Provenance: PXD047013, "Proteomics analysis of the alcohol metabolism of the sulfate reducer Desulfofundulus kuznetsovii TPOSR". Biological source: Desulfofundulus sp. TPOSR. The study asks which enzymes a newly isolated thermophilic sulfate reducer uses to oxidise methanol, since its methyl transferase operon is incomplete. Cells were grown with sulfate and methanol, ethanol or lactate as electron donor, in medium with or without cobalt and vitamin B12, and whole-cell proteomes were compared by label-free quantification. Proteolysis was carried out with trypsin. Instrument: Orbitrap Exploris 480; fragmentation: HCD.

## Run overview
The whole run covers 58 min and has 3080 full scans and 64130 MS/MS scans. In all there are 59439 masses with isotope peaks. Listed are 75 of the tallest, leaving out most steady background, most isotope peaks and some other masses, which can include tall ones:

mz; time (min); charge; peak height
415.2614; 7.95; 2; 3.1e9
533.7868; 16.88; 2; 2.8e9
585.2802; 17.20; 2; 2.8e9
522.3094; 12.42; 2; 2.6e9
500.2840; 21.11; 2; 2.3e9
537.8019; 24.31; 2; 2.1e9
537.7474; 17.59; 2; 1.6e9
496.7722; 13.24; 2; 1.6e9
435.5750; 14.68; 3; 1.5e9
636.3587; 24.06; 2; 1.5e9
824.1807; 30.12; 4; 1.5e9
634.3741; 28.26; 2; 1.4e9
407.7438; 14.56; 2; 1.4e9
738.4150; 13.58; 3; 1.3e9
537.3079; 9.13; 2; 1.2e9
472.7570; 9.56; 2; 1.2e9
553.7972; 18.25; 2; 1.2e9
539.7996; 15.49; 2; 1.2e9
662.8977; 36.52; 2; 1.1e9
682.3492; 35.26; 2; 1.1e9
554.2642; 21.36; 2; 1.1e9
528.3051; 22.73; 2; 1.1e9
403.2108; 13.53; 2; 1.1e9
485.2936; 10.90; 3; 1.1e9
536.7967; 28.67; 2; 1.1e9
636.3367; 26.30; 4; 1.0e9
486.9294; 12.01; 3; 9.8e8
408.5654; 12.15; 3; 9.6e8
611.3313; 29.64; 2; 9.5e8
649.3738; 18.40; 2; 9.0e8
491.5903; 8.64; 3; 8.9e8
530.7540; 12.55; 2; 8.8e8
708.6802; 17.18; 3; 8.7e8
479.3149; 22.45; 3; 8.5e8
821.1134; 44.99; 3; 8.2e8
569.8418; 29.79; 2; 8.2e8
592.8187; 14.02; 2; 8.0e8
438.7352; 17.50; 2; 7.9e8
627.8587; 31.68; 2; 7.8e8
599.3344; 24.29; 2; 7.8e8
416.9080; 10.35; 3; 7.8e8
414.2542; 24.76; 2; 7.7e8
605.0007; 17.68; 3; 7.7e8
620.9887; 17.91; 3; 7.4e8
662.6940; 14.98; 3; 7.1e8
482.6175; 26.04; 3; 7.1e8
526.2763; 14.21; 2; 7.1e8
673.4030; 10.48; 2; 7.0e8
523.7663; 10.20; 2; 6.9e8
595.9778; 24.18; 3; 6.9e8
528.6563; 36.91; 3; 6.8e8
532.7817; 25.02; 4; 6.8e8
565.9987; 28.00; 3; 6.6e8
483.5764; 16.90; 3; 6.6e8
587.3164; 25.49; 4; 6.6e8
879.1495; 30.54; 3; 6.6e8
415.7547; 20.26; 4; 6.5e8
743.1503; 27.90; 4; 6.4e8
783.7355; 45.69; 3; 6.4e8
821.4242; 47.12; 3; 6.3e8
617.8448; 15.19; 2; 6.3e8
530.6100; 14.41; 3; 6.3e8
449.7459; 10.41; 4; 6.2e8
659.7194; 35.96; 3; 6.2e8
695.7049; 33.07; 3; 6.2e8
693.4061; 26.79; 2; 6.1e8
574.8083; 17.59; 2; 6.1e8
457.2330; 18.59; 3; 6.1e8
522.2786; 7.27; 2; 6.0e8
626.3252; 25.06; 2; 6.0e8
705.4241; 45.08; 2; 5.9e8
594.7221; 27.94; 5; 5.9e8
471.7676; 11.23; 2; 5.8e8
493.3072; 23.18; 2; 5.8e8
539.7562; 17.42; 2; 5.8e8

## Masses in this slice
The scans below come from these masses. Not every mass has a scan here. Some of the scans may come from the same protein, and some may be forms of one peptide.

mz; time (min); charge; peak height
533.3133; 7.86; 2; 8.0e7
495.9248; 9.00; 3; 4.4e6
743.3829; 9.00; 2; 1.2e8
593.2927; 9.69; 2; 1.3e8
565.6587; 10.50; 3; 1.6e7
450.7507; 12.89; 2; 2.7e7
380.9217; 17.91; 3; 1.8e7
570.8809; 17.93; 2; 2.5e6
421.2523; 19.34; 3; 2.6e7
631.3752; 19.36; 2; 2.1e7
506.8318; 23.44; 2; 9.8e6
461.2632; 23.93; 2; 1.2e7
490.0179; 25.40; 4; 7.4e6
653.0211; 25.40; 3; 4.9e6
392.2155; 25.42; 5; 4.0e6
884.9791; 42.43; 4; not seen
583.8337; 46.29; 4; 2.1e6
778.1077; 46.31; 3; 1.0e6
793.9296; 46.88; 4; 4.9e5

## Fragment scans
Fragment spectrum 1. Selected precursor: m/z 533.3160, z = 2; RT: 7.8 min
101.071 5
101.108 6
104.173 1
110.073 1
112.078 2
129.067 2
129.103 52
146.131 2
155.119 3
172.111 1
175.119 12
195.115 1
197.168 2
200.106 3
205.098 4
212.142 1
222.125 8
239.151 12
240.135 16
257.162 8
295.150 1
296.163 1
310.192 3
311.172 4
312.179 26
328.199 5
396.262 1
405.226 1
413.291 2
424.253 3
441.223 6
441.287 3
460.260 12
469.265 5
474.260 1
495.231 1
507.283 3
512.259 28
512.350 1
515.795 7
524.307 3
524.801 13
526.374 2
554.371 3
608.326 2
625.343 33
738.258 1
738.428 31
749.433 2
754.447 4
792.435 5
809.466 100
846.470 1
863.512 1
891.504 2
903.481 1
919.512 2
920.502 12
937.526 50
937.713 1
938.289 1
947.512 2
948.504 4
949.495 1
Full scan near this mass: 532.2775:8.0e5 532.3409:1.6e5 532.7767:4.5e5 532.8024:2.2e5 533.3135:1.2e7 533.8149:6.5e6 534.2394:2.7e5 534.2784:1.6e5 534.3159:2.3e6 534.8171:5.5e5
Peak identities: 101.071 is immonium Q, 101.108 is a1, 110.073 is immonium H, 175.119 is y1, 200.106 is int(QA), 212.142 is b4-H2O^2, 239.151 is b2-H2O, 240.135 is b2-NH3, 257.162 is b2, 295.150 is y2-NH3, 310.192 is b3-H2O, 311.172 is b3-NH3, 312.179 is y2, 328.199 is b3, 413.291 is a4, 424.253 is b4-NH3, 441.223 is y3, 441.287 is b4, 460.260 is y8-H2O^2, 469.265 is y8^2, 495.231 is y4-NH3, 512.259 is y4, 524.307 is parent-H2O^2, 524.801 is parent-NH3^2, 526.374 is a5, 554.371 is b5, 625.343 is y5, 738.428 is y6, 754.447 is b7, 792.435 is y7-NH3, 809.466 is y7, 863.512 is a8, 891.504 is b8, 919.512 is y8-H2O, 920.502 is y8-NH3, 937.526 is y8
Assignment: KQALIAEHR, 99%
Protein: Small ribosomal subunit protein uS15 (rpsO, A0A1M6B5L7, Desulfofundulus thermosubterraneus)

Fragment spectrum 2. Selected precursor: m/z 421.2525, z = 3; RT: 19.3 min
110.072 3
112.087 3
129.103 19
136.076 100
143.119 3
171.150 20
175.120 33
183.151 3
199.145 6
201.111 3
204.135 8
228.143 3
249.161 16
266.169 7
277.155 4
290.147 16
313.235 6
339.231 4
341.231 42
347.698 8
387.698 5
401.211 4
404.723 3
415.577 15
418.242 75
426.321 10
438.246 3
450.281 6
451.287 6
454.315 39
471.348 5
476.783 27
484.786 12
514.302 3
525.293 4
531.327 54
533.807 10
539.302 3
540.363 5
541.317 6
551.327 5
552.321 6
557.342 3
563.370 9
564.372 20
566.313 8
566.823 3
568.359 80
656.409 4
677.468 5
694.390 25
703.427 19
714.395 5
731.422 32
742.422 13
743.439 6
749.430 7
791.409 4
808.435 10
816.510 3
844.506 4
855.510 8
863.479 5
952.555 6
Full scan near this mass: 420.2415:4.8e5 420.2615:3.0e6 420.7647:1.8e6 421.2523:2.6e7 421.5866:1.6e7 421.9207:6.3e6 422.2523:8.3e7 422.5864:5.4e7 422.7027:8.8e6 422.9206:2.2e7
Peak identities: 112.087 is immonium R-NH3, 136.076 is immonium Y, 175.120 is y1, 201.111 is y3-NH3^2, 249.161 is int(YL-CO), 266.169 is y4^2, 277.155 is int(YL), 290.147 is y2, 313.235 is a3, 341.231 is b3, 347.698 is y5^2, 404.723 is y6^2, 415.577 is parent-NH3^3, 418.242 is y3, 426.321 is a4, 454.315 is b4, 514.302 is y4-NH3, 531.327 is y4, 540.363 is a5, 551.327 is b5-NH3, 568.359 is b5, 694.390 is y5, 703.427 is a6, 714.395 is b6-NH3, 731.422 is b6, 791.409 is y6-NH3, 808.435 is y6, 816.510 is a7, 844.506 is b7
Assignment: RALLNYLKDR, 99%
Protein: Small ribosomal subunit protein uS15 (rpsO, A0A1M6B5L7, Desulfofundulus thermosubterraneus)

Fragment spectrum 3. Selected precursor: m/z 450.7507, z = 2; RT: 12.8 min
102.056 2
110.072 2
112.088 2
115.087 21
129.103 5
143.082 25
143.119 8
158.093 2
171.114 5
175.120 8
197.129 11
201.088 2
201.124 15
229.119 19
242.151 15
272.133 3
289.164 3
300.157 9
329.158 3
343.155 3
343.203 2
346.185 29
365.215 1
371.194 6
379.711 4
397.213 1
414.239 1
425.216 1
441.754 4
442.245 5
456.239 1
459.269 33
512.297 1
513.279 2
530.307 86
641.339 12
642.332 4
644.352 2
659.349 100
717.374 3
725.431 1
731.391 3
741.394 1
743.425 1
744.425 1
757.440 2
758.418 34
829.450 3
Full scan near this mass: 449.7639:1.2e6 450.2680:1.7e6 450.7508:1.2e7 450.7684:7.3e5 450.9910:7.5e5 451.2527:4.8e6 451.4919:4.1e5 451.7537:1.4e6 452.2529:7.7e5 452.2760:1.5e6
Peak identities: 102.056 is immonium E, 112.088 is immonium R-NH3, 143.119 is a2, 158.093 is y1-NH3, 171.114 is b2, 175.120 is y1, 242.151 is int(AGL), 289.164 is y2, 300.157 is b3, 371.194 is b4, 442.245 is y4-NH3, 459.269 is y4, 513.279 is y5-NH3, 530.307 is y5
Assignment: IGEAAGLNR, 98%
Protein: HD domain-containing protein (GFC01_11290, A0A6N7ISC2, Desulfofundulus thermobenzoicus)

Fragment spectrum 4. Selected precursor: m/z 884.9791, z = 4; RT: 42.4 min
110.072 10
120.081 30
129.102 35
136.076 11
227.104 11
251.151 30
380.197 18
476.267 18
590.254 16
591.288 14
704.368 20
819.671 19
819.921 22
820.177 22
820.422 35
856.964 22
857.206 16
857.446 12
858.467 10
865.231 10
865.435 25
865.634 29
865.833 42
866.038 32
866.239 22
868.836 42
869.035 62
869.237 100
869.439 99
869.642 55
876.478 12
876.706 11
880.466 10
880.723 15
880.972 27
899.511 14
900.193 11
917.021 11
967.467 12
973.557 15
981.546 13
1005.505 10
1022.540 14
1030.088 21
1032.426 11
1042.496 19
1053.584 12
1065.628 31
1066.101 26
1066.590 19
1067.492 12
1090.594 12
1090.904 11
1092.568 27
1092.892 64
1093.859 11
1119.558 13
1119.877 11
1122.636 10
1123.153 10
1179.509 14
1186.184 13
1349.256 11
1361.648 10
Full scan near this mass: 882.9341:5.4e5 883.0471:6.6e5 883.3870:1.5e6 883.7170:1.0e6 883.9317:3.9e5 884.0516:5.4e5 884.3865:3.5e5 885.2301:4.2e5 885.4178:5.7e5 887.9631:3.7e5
Peak identities: 110.072 is immonium H, 129.102 is y1-H2O, 251.151 is b2, 380.197 is b3, 880.466 is parent-H2O^4, 880.723 is parent-NH3^4, 880.972 is parent-NH3^4+i, 917.021 is y15^2, 973.557 is y16^2, 1030.088 is y17^2, 1065.628 is y18^2
Assignment: LHETD[Methyl]TGSPEVQVAILTERINSLTEHLRVHK, 25%; else LHETDTGSPE[Methyl]VQVAILTERINSLTEHLRVHK, 10%
Positional isomers that this scan does not fully resolve.
Protein: Small ribosomal subunit protein uS15 (rpsO, A0A1M6B5L7, Desulfofundulus thermosubterraneus), if the peptide is right

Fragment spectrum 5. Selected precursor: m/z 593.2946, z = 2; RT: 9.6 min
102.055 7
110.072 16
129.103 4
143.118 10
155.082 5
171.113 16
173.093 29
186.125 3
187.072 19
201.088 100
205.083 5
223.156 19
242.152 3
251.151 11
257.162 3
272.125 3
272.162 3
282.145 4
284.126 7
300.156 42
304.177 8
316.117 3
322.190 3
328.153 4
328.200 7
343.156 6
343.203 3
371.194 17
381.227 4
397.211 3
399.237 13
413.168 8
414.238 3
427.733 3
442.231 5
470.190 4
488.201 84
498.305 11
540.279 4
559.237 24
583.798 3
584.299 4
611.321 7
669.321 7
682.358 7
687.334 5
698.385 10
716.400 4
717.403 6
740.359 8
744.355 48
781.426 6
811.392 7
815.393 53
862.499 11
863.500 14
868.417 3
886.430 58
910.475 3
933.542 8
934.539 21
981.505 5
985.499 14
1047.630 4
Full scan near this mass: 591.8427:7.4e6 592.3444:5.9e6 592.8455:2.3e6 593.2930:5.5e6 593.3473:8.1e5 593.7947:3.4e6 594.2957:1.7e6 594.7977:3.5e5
Peak identities: 102.055 is immonium E, 143.118 is int(VA-CO), 155.082 is int(PG), 171.113 is int(VA), 173.093 is a2, 186.125 is int(GK), 187.072 is y2-H2O, 201.088 is b2, 205.083 is y2, 242.152 is int(VAA), 257.162 is int(AGK), 272.162 is a3, 282.145 is b3-H2O, 284.126 is int(PGE), 300.156 is b3, 316.117 is y3-H2O, 328.200 is int(AAGK), 371.194 is b4, 413.168 is int(PGEE), 414.238 is a5, 442.231 is b5, 470.190 is y5-H2O, 488.201 is y5, 559.237 is y6, 669.321 is y7-H2O, 687.334 is y7, 698.385 is b8, 744.355 is y8, 815.393 is y9, 868.417 is y10-H2O, 886.430 is y10, 981.505 is b11, 985.499 is y11
Assignment: AEVAAGKAPGEEG, 99%
Protein: NADH-quinone oxidoreductase subunit I (SAMN02745219_02984, A0A1M6KW33, Desulfofundulus thermosubterraneus)

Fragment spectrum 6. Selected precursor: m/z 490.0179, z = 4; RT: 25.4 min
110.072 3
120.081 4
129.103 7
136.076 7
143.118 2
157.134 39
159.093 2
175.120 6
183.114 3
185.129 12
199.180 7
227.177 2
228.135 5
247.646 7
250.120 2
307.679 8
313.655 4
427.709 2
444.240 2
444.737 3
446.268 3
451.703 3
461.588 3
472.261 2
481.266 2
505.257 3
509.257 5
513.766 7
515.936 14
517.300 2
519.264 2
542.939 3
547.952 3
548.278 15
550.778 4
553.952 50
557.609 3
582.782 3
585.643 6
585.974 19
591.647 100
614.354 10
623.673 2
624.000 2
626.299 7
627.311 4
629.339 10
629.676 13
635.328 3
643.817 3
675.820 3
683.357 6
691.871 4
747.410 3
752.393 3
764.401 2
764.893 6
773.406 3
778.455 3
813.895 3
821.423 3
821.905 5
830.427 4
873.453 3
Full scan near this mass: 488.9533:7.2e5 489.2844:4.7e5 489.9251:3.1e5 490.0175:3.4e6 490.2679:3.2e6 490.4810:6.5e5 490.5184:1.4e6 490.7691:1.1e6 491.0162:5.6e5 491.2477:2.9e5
Peak identities: 120.081 is immonium F, 136.076 is immonium Y, 157.134 is a2, 175.120 is y1, 185.129 is b2, 199.180 is int(LL-CO), 227.177 is int(LL), 228.135 is int(LN), 247.646 is y3^2, 461.588 is y10^3, 472.261 is y14^4, 505.257 is y7-NH3^2, 513.766 is y7^2, 515.936 is y11^3, 553.952 is y12^3, 591.647 is y13^3, 629.339 is y14^3, 629.676 is y14^3+i, 635.328 is y9^2, 683.357 is y10-NH3^2, 691.871 is y10^2, 764.401 is y11-H2O^2, 764.893 is y11-NH3^2, 773.406 is y11^2, 821.423 is y12-H2O^2, 821.905 is y12-NH3^2, 830.427 is y12^2
Assignment: ALLNYLKDRNFDRYR, 99%
Protein: Small ribosomal subunit protein uS15 (rpsO, A0A1M6B5L7, Desulfofundulus thermosubterraneus)

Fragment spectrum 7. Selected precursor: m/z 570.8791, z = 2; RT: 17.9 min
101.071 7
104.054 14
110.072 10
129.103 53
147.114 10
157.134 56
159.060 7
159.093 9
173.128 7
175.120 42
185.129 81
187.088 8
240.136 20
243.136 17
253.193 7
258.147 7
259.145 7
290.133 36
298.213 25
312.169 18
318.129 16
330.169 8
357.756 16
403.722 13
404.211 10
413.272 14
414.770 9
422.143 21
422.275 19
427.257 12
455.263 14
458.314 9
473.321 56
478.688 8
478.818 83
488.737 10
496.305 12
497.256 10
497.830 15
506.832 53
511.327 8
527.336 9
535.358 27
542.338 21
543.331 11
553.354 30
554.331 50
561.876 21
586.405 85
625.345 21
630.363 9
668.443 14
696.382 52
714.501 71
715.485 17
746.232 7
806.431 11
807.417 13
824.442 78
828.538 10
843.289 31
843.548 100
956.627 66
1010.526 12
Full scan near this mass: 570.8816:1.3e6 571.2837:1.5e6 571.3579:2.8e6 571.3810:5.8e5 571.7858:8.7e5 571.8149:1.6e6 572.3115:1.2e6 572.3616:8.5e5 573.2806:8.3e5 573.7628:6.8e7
Peak identities: 129.103 is y1-H2O, 147.114 is y1, 157.134 is a2, 185.129 is b2, 240.136 is int(EK-H2O), 243.136 is int(IE), 258.147 is int(EK), 298.213 is b3, 357.756 is y6^2, 413.272 is y7-H2O^2, 422.275 is y7^2, 427.257 is b4, 473.321 is y4, 478.818 is y8^2, 497.830 is b9^2, 535.358 is y9^2, 561.876 is parent-H2O^2, 586.405 is y5, 668.443 is b6, 714.501 is y6, 843.548 is y7, 956.627 is y8
Assignment: ALIEKLGLRK, 99%
Protein: Small ribosomal subunit protein uS15 (rpsO, A0A1M6B5L7, Desulfofundulus thermosubterraneus)
Probably co-isolated: MWQAEAHIR [z=2] - 175.120 is y1, 318.129 is b2, 625.345 is y5, 696.382 is y6, 824.442 is y7, 1010.526 is y8

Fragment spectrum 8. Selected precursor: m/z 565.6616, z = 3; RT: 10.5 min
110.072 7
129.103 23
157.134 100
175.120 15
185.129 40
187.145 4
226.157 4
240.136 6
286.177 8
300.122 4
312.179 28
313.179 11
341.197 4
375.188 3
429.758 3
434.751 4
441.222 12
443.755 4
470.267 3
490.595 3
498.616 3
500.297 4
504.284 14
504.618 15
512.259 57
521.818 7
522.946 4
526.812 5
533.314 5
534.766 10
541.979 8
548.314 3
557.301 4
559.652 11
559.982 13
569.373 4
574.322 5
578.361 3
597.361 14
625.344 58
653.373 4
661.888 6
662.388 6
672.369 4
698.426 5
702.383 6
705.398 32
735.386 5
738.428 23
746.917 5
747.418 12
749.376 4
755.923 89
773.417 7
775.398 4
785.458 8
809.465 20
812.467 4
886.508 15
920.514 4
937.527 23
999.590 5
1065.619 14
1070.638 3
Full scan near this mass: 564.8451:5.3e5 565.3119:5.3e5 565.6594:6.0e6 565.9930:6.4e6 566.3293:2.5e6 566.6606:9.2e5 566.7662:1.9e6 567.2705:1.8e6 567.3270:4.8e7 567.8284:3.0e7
Relative to scan 1, this peptide measures about 629.35 Da heavier. Recurring here: scan 1's y1, y2, y3, y4, y5, y6, y7 and y8. Moved by the same mass: that scan's b2 to 886.508 (b8 here).
Peak identities: 110.072 is immonium H, 157.134 is a2, 175.120 is y1, 185.129 is b2, 286.177 is b3, 312.179 is y2, 313.179 is y5^2, 434.751 is b8-H2O^2, 441.222 is y3, 443.755 is b8^2, 470.267 is b9-H2O^2, 504.284 is y13^3, 504.618 is y13^3+i, 512.259 is y4, 526.812 is b10-H2O^2, 533.314 is y9^2, 541.979 is y14^3, 559.652 is parent-H2O^3, 559.982 is parent-NH3^3, 597.361 is y10^2, 625.344 is y5, 653.373 is y11-NH3^2, 661.888 is y11^2, 662.388 is y11^2+i, 705.398 is y12^2, 738.428 is y6, 746.917 is y13-H2O^2, 755.923 is y13^2, 809.465 is y7, 812.467 is y14^2, 886.508 is b8, 937.527 is y8, 1065.619 is y9
Assignment: ALTSEKKQALIAEHR, 99%
Protein: Small ribosomal subunit protein uS15 (rpsO, A0A1M6B5L7, Desulfofundulus thermosubterraneus)

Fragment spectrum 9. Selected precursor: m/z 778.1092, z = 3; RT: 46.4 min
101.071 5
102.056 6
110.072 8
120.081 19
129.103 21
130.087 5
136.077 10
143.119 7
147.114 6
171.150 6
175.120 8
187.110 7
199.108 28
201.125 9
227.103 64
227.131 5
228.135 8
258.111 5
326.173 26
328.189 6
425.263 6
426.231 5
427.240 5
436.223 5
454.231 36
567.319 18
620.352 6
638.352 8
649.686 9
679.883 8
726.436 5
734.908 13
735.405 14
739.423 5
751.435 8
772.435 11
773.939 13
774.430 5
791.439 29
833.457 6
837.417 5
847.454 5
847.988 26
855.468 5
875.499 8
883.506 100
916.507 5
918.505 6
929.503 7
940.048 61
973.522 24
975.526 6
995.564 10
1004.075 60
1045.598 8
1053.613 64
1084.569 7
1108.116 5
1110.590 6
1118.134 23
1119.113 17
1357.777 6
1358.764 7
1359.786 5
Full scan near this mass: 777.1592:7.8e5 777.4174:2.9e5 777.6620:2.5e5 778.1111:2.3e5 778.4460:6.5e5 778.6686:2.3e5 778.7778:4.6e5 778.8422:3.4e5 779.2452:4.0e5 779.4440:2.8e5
Peak identities: 101.071 is immonium Q, 102.056 is immonium E, 110.072 is immonium H, 175.120 is y1, 199.108 is a2, 201.125 is int(SL), 227.103 is b2, 228.135 is int(VQ), 326.173 is b3, 425.263 is y3, 436.223 is b4-H2O, 454.231 is b4, 567.319 is b5, 620.352 is b6-H2O, 638.352 is b6, 734.908 is y12^2, 735.405 is y12^2+i, 739.423 is b13^2, 751.435 is b7, 772.435 is parent-NH3^3, 773.939 is b14-H2O^2, 774.430 is b14-NH3^2, 791.439 is y13^2, 847.988 is y14^2, 855.468 is y7, 883.506 is y15^2, 940.048 is y16^2, 995.564 is y17-NH3^2, 1004.075 is y17^2, 1053.613 is y18^2, 1118.134 is y19^2
Assignment: PEVQIAILTERINSLTEHLR, 99%
Protein: a variant or close relative of Small ribosomal subunit protein uS15 (rpsO, A0A1M6B5L7, Desulfofundulus thermosubterraneus)

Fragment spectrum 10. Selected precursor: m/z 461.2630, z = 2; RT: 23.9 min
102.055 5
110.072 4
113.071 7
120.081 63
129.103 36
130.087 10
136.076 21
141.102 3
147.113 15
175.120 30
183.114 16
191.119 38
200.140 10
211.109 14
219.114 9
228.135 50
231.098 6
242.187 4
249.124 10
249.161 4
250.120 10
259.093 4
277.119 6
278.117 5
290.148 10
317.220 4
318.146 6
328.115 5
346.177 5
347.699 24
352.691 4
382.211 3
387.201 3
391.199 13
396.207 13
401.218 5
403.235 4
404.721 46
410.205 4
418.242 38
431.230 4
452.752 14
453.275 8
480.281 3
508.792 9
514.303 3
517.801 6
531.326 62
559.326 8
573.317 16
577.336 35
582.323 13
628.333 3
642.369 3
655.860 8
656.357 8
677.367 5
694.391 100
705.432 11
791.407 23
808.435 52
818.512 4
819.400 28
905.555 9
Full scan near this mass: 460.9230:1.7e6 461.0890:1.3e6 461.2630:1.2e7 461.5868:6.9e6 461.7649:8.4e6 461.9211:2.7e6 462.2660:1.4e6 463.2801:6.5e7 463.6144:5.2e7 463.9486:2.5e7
Compared with scan 2, this peptide measures about 340.22 Da lighter. Recurring here: that scan's y1, y2, y3, y4, y5, y5^2, y6 and y6^2. Shifted by that mass: scan 2's b5 to 228.135 (b2 here), b6 to 391.199 (b3 here).
Peak identities: 136.076 is immonium Y, 175.120 is y1, 200.140 is a2, 211.109 is b2-NH3, 228.135 is b2, 242.187 is int(LK), 250.120 is int(NY-CO), 278.117 is int(NY), 290.148 is y2, 347.699 is y5^2, 391.199 is b3, 396.207 is y6-NH3^2, 401.218 is y3-NH3, 404.721 is y6^2, 418.242 is y3, 452.752 is parent-NH3^2, 514.303 is y4-NH3, 531.326 is y4, 677.367 is y5-NH3, 694.391 is y5, 791.407 is y6-NH3, 808.435 is y6
Assignment: LNYLKDR, 99%
Protein: Small ribosomal subunit protein uS15 (rpsO, A0A1M6B5L7, Desulfofundulus thermosubterraneus)

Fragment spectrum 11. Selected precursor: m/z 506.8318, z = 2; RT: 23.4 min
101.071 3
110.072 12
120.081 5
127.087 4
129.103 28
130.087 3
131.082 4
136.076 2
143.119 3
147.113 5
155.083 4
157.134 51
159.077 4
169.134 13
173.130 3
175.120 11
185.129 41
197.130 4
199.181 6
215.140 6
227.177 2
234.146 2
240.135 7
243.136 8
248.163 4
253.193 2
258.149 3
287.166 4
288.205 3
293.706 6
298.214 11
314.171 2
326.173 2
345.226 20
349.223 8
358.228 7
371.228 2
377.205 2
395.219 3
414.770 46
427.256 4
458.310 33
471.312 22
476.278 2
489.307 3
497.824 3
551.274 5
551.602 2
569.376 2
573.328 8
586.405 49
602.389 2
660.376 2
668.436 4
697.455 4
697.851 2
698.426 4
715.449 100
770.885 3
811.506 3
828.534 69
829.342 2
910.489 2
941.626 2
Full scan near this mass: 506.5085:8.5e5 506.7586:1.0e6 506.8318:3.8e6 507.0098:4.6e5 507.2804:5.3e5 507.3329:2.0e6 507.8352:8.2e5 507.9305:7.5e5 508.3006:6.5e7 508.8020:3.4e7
Compared with scan 7, the neutral mass is about 128.09 Da lighter. Shared peaks include scan 7's b2, b3, b4 and b6. Moved by the same mass, divided by the ion's charge: scan 7's y4 to 345.226 (y3 here), y5 to 458.310 (y4 here), y6 to 586.405 (y5 here), y6^2 to 293.706 (y5^2 here), y7 to 715.449 (y6 here).
Peak identities: 157.134 is a2, 175.120 is y1, 185.129 is b2, 199.181 is int(LI-CO), 215.140 is int(IE-CO), 227.177 is int(LI), 243.136 is int(IE), 288.205 is y2, 293.706 is y5^2, 298.214 is b3, 345.226 is y3, 349.223 is y6-H2O^2, 358.228 is y6^2, 371.228 is int(IEK), 414.770 is y7^2, 427.256 is b4, 458.310 is y4, 471.312 is y8^2, 497.824 is parent-H2O^2, 569.376 is y5-NH3, 586.405 is y5, 668.436 is b6, 698.426 is y6-NH3, 715.449 is y6, 811.506 is y7-NH3, 828.534 is y7, 941.626 is y8
Assignment: ALIEKLGLR, 99%
Protein: Small ribosomal subunit protein uS15 (rpsO, A0A1M6B5L7, Desulfofundulus thermosubterraneus)

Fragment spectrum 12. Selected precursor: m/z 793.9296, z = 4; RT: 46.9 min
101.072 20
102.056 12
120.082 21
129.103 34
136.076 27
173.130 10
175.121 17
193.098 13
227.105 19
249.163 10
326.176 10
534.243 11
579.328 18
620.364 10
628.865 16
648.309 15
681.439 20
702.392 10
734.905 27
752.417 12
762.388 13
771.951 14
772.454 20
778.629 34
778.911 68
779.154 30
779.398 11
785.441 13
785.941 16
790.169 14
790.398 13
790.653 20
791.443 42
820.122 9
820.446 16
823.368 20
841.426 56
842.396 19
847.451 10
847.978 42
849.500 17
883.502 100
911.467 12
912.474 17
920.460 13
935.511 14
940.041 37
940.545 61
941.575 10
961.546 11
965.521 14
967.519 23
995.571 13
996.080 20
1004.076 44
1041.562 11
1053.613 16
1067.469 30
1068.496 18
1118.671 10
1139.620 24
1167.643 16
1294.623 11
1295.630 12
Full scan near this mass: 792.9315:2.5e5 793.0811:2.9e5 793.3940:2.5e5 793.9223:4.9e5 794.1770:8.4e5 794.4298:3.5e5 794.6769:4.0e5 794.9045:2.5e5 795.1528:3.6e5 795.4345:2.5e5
Peak identities: nothing assigned
Assignment: unidentified

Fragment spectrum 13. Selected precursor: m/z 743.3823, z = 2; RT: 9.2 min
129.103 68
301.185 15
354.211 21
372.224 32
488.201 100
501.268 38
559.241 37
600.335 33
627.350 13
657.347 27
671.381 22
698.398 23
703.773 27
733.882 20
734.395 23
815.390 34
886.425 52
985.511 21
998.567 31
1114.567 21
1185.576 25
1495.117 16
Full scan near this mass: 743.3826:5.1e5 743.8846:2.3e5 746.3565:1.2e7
Relative to scan 5, this peptide measures about 300.18 Da heavier. Shared peaks include scan 5's y5, y6, y9, y10 and y11. Shifted by that mass: that scan's b2 to 501.268 (b5 here), b3 to 600.335 (b6 here), b4 to 671.381 (b7 here), b8 to 998.567 (b11 here).
Peak identities: 301.185 is b3, 354.211 is b4-H2O, 372.224 is b4, 488.201 is y5, 501.268 is b5, 559.241 is y6, 600.335 is b6, 657.347 is y14^2, 671.381 is b7, 815.390 is y9, 886.425 is y10, 985.511 is y11, 998.567 is b11, 1185.576 is y13
Assignment: TAKAEVAAGKAPGEEG, 99%
Protein: NADH-quinone oxidoreductase subunit I (SAMN02745219_02984, A0A1M6KW33, Desulfofundulus thermosubterraneus)

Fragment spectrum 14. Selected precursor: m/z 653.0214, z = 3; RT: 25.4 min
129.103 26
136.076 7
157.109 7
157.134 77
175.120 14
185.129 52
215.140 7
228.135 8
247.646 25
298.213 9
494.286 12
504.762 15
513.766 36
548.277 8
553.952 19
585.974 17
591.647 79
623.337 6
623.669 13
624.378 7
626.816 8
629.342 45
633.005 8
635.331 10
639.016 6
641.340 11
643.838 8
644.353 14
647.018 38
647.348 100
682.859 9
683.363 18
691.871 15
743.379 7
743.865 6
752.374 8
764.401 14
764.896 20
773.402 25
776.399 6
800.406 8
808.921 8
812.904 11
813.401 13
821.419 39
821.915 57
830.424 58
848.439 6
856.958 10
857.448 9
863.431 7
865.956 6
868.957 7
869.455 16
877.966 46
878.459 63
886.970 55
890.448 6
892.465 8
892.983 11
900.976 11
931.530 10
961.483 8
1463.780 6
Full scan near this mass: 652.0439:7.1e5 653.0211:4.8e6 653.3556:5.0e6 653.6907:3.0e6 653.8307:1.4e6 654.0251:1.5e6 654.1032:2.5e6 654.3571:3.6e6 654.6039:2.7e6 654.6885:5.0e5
Same neutral mass as scan 6, at another charge and at about the same time. Recurring here: that scan's y7^2, y9^2, y10^2, y11^2, y12^2, y12^3, y13^3 and y14^3.
Peak identities: 136.076 is immonium Y, 157.109 is y1-H2O, 157.134 is a2, 175.120 is y1, 185.129 is b2, 228.135 is int(LN), 247.646 is y3^2, 298.213 is b3, 494.286 is y3, 504.762 is y7-H2O^2, 513.766 is y7^2, 553.952 is y12^3, 591.647 is y13^3, 626.816 is y9-NH3^2, 629.342 is y14^3, 635.331 is y9^2, 647.018 is parent-H2O^3, 647.348 is parent-NH3^3, 682.859 is y10-H2O^2, 683.363 is y10-NH3^2, 691.871 is y10^2, 764.401 is y11-H2O^2, 764.896 is y11-NH3^2, 773.402 is y11^2, 821.419 is y12-H2O^2, 821.915 is y12-NH3^2, 830.424 is y12^2, 877.966 is y13-H2O^2, 878.459 is y13-NH3^2, 886.970 is y13^2, 931.530 is b8, 1463.780 is b12
Assignment: ALLNYLKDRNFDRYR, 99%
Protein: Small ribosomal subunit protein uS15 (rpsO, A0A1M6B5L7, Desulfofundulus thermosubterraneus)

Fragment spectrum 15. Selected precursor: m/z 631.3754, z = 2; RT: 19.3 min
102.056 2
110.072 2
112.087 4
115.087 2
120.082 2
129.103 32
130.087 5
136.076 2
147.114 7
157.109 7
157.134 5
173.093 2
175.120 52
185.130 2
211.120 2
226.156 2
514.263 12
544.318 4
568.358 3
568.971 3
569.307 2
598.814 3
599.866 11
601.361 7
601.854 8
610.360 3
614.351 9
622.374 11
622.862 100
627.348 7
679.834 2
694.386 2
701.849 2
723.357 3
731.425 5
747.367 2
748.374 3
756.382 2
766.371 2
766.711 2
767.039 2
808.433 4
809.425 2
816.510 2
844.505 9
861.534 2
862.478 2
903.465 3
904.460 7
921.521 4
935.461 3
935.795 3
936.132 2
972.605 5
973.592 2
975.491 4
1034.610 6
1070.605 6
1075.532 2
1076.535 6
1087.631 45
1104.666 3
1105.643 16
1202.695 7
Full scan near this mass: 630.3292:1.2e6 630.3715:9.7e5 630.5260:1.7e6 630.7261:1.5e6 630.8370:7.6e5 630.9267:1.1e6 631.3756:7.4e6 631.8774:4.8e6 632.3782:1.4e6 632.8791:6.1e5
Same neutral mass as scan 2, at another charge and at about the same time. The peaks in common include that scan's b5, b6, b7, y1, y5 and y6.
Peak identities: 112.087 is immonium R-NH3, 136.076 is immonium Y, 157.109 is y1-H2O, 157.134 is int(AL-CO), 175.120 is y1, 185.130 is int(AL), 211.120 is b2-NH3, 544.318 is b9^2, 568.358 is b5, 622.374 is parent-H2O^2, 622.862 is parent-NH3^2, 694.386 is y5, 731.425 is b6, 808.433 is y6, 816.510 is a7, 844.505 is b7, 921.521 is y7, 972.605 is b8, 1034.610 is y8, 1070.605 is b9-NH3, 1087.631 is b9, 1105.643 is y9
Assignment: RALLNYLKDR, 99%
Protein: Small ribosomal subunit protein uS15 (rpsO, A0A1M6B5L7, Desulfofundulus thermosubterraneus)

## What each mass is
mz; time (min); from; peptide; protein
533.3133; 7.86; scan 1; KQALIAEHR; rpsO
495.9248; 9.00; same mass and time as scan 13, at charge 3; TAKAEVAAGKAPGEEG; NADH-quinone oxidoreductase subunit I (A0A1M6KW33)
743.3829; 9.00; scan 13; TAKAEVAAGKAPGEEG; NADH-quinone oxidoreductase subunit I (A0A1M6KW33)
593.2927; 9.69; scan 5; AEVAAGKAPGEEG; NADH-quinone oxidoreductase subunit I (A0A1M6KW33)
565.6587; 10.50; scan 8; ALTSEKKQALIAEHR; rpsO
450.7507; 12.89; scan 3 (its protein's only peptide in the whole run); IGEAAGLNR; HD domain-containing protein (A0A6N7ISC2) (rests on one peptide)
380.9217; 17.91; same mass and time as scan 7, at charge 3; ALIEKLGLRK; rpsO
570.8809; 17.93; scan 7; ALIEKLGLRK; rpsO
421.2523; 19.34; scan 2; RALLNYLKDR; rpsO
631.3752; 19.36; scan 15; RALLNYLKDR; rpsO
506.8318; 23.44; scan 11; ALIEKLGLR; rpsO
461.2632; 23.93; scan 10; LNYLKDR; rpsO
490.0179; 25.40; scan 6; ALLNYLKDRNFDRYR; rpsO
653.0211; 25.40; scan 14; ALLNYLKDRNFDRYR; rpsO
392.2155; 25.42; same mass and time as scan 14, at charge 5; ALLNYLKDRNFDRYR; rpsO
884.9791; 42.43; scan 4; LHETD[Methyl]TGSPEVQVAILTERINSLTEHLRVHK (only a guess); rpsO, if the peptide is right
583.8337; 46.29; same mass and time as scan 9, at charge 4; PEVQIAILTERINSLTEHLR; a variant or close relative of rpsO
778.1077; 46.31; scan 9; PEVQIAILTERINSLTEHLR; a variant or close relative of rpsO
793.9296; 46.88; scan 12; unlabelled; -

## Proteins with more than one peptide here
- Scans 1, 2, 6, 7, 8, 9, 10, 11, 14 and 15: 8 peptides of Small ribosomal subunit protein uS15 (rpsO, A0A1M6B5L7, Desulfofundulus thermosubterraneus) or of its close relatives. Scan 4 may belong here too.
- Scans 5 and 13: 2 peptides of NADH-quinone oxidoreductase subunit I (SAMN02745219_02984, A0A1M6KW33, Desulfofundulus thermosubterraneus). These scans cover residues 150-165 of its 165 residues.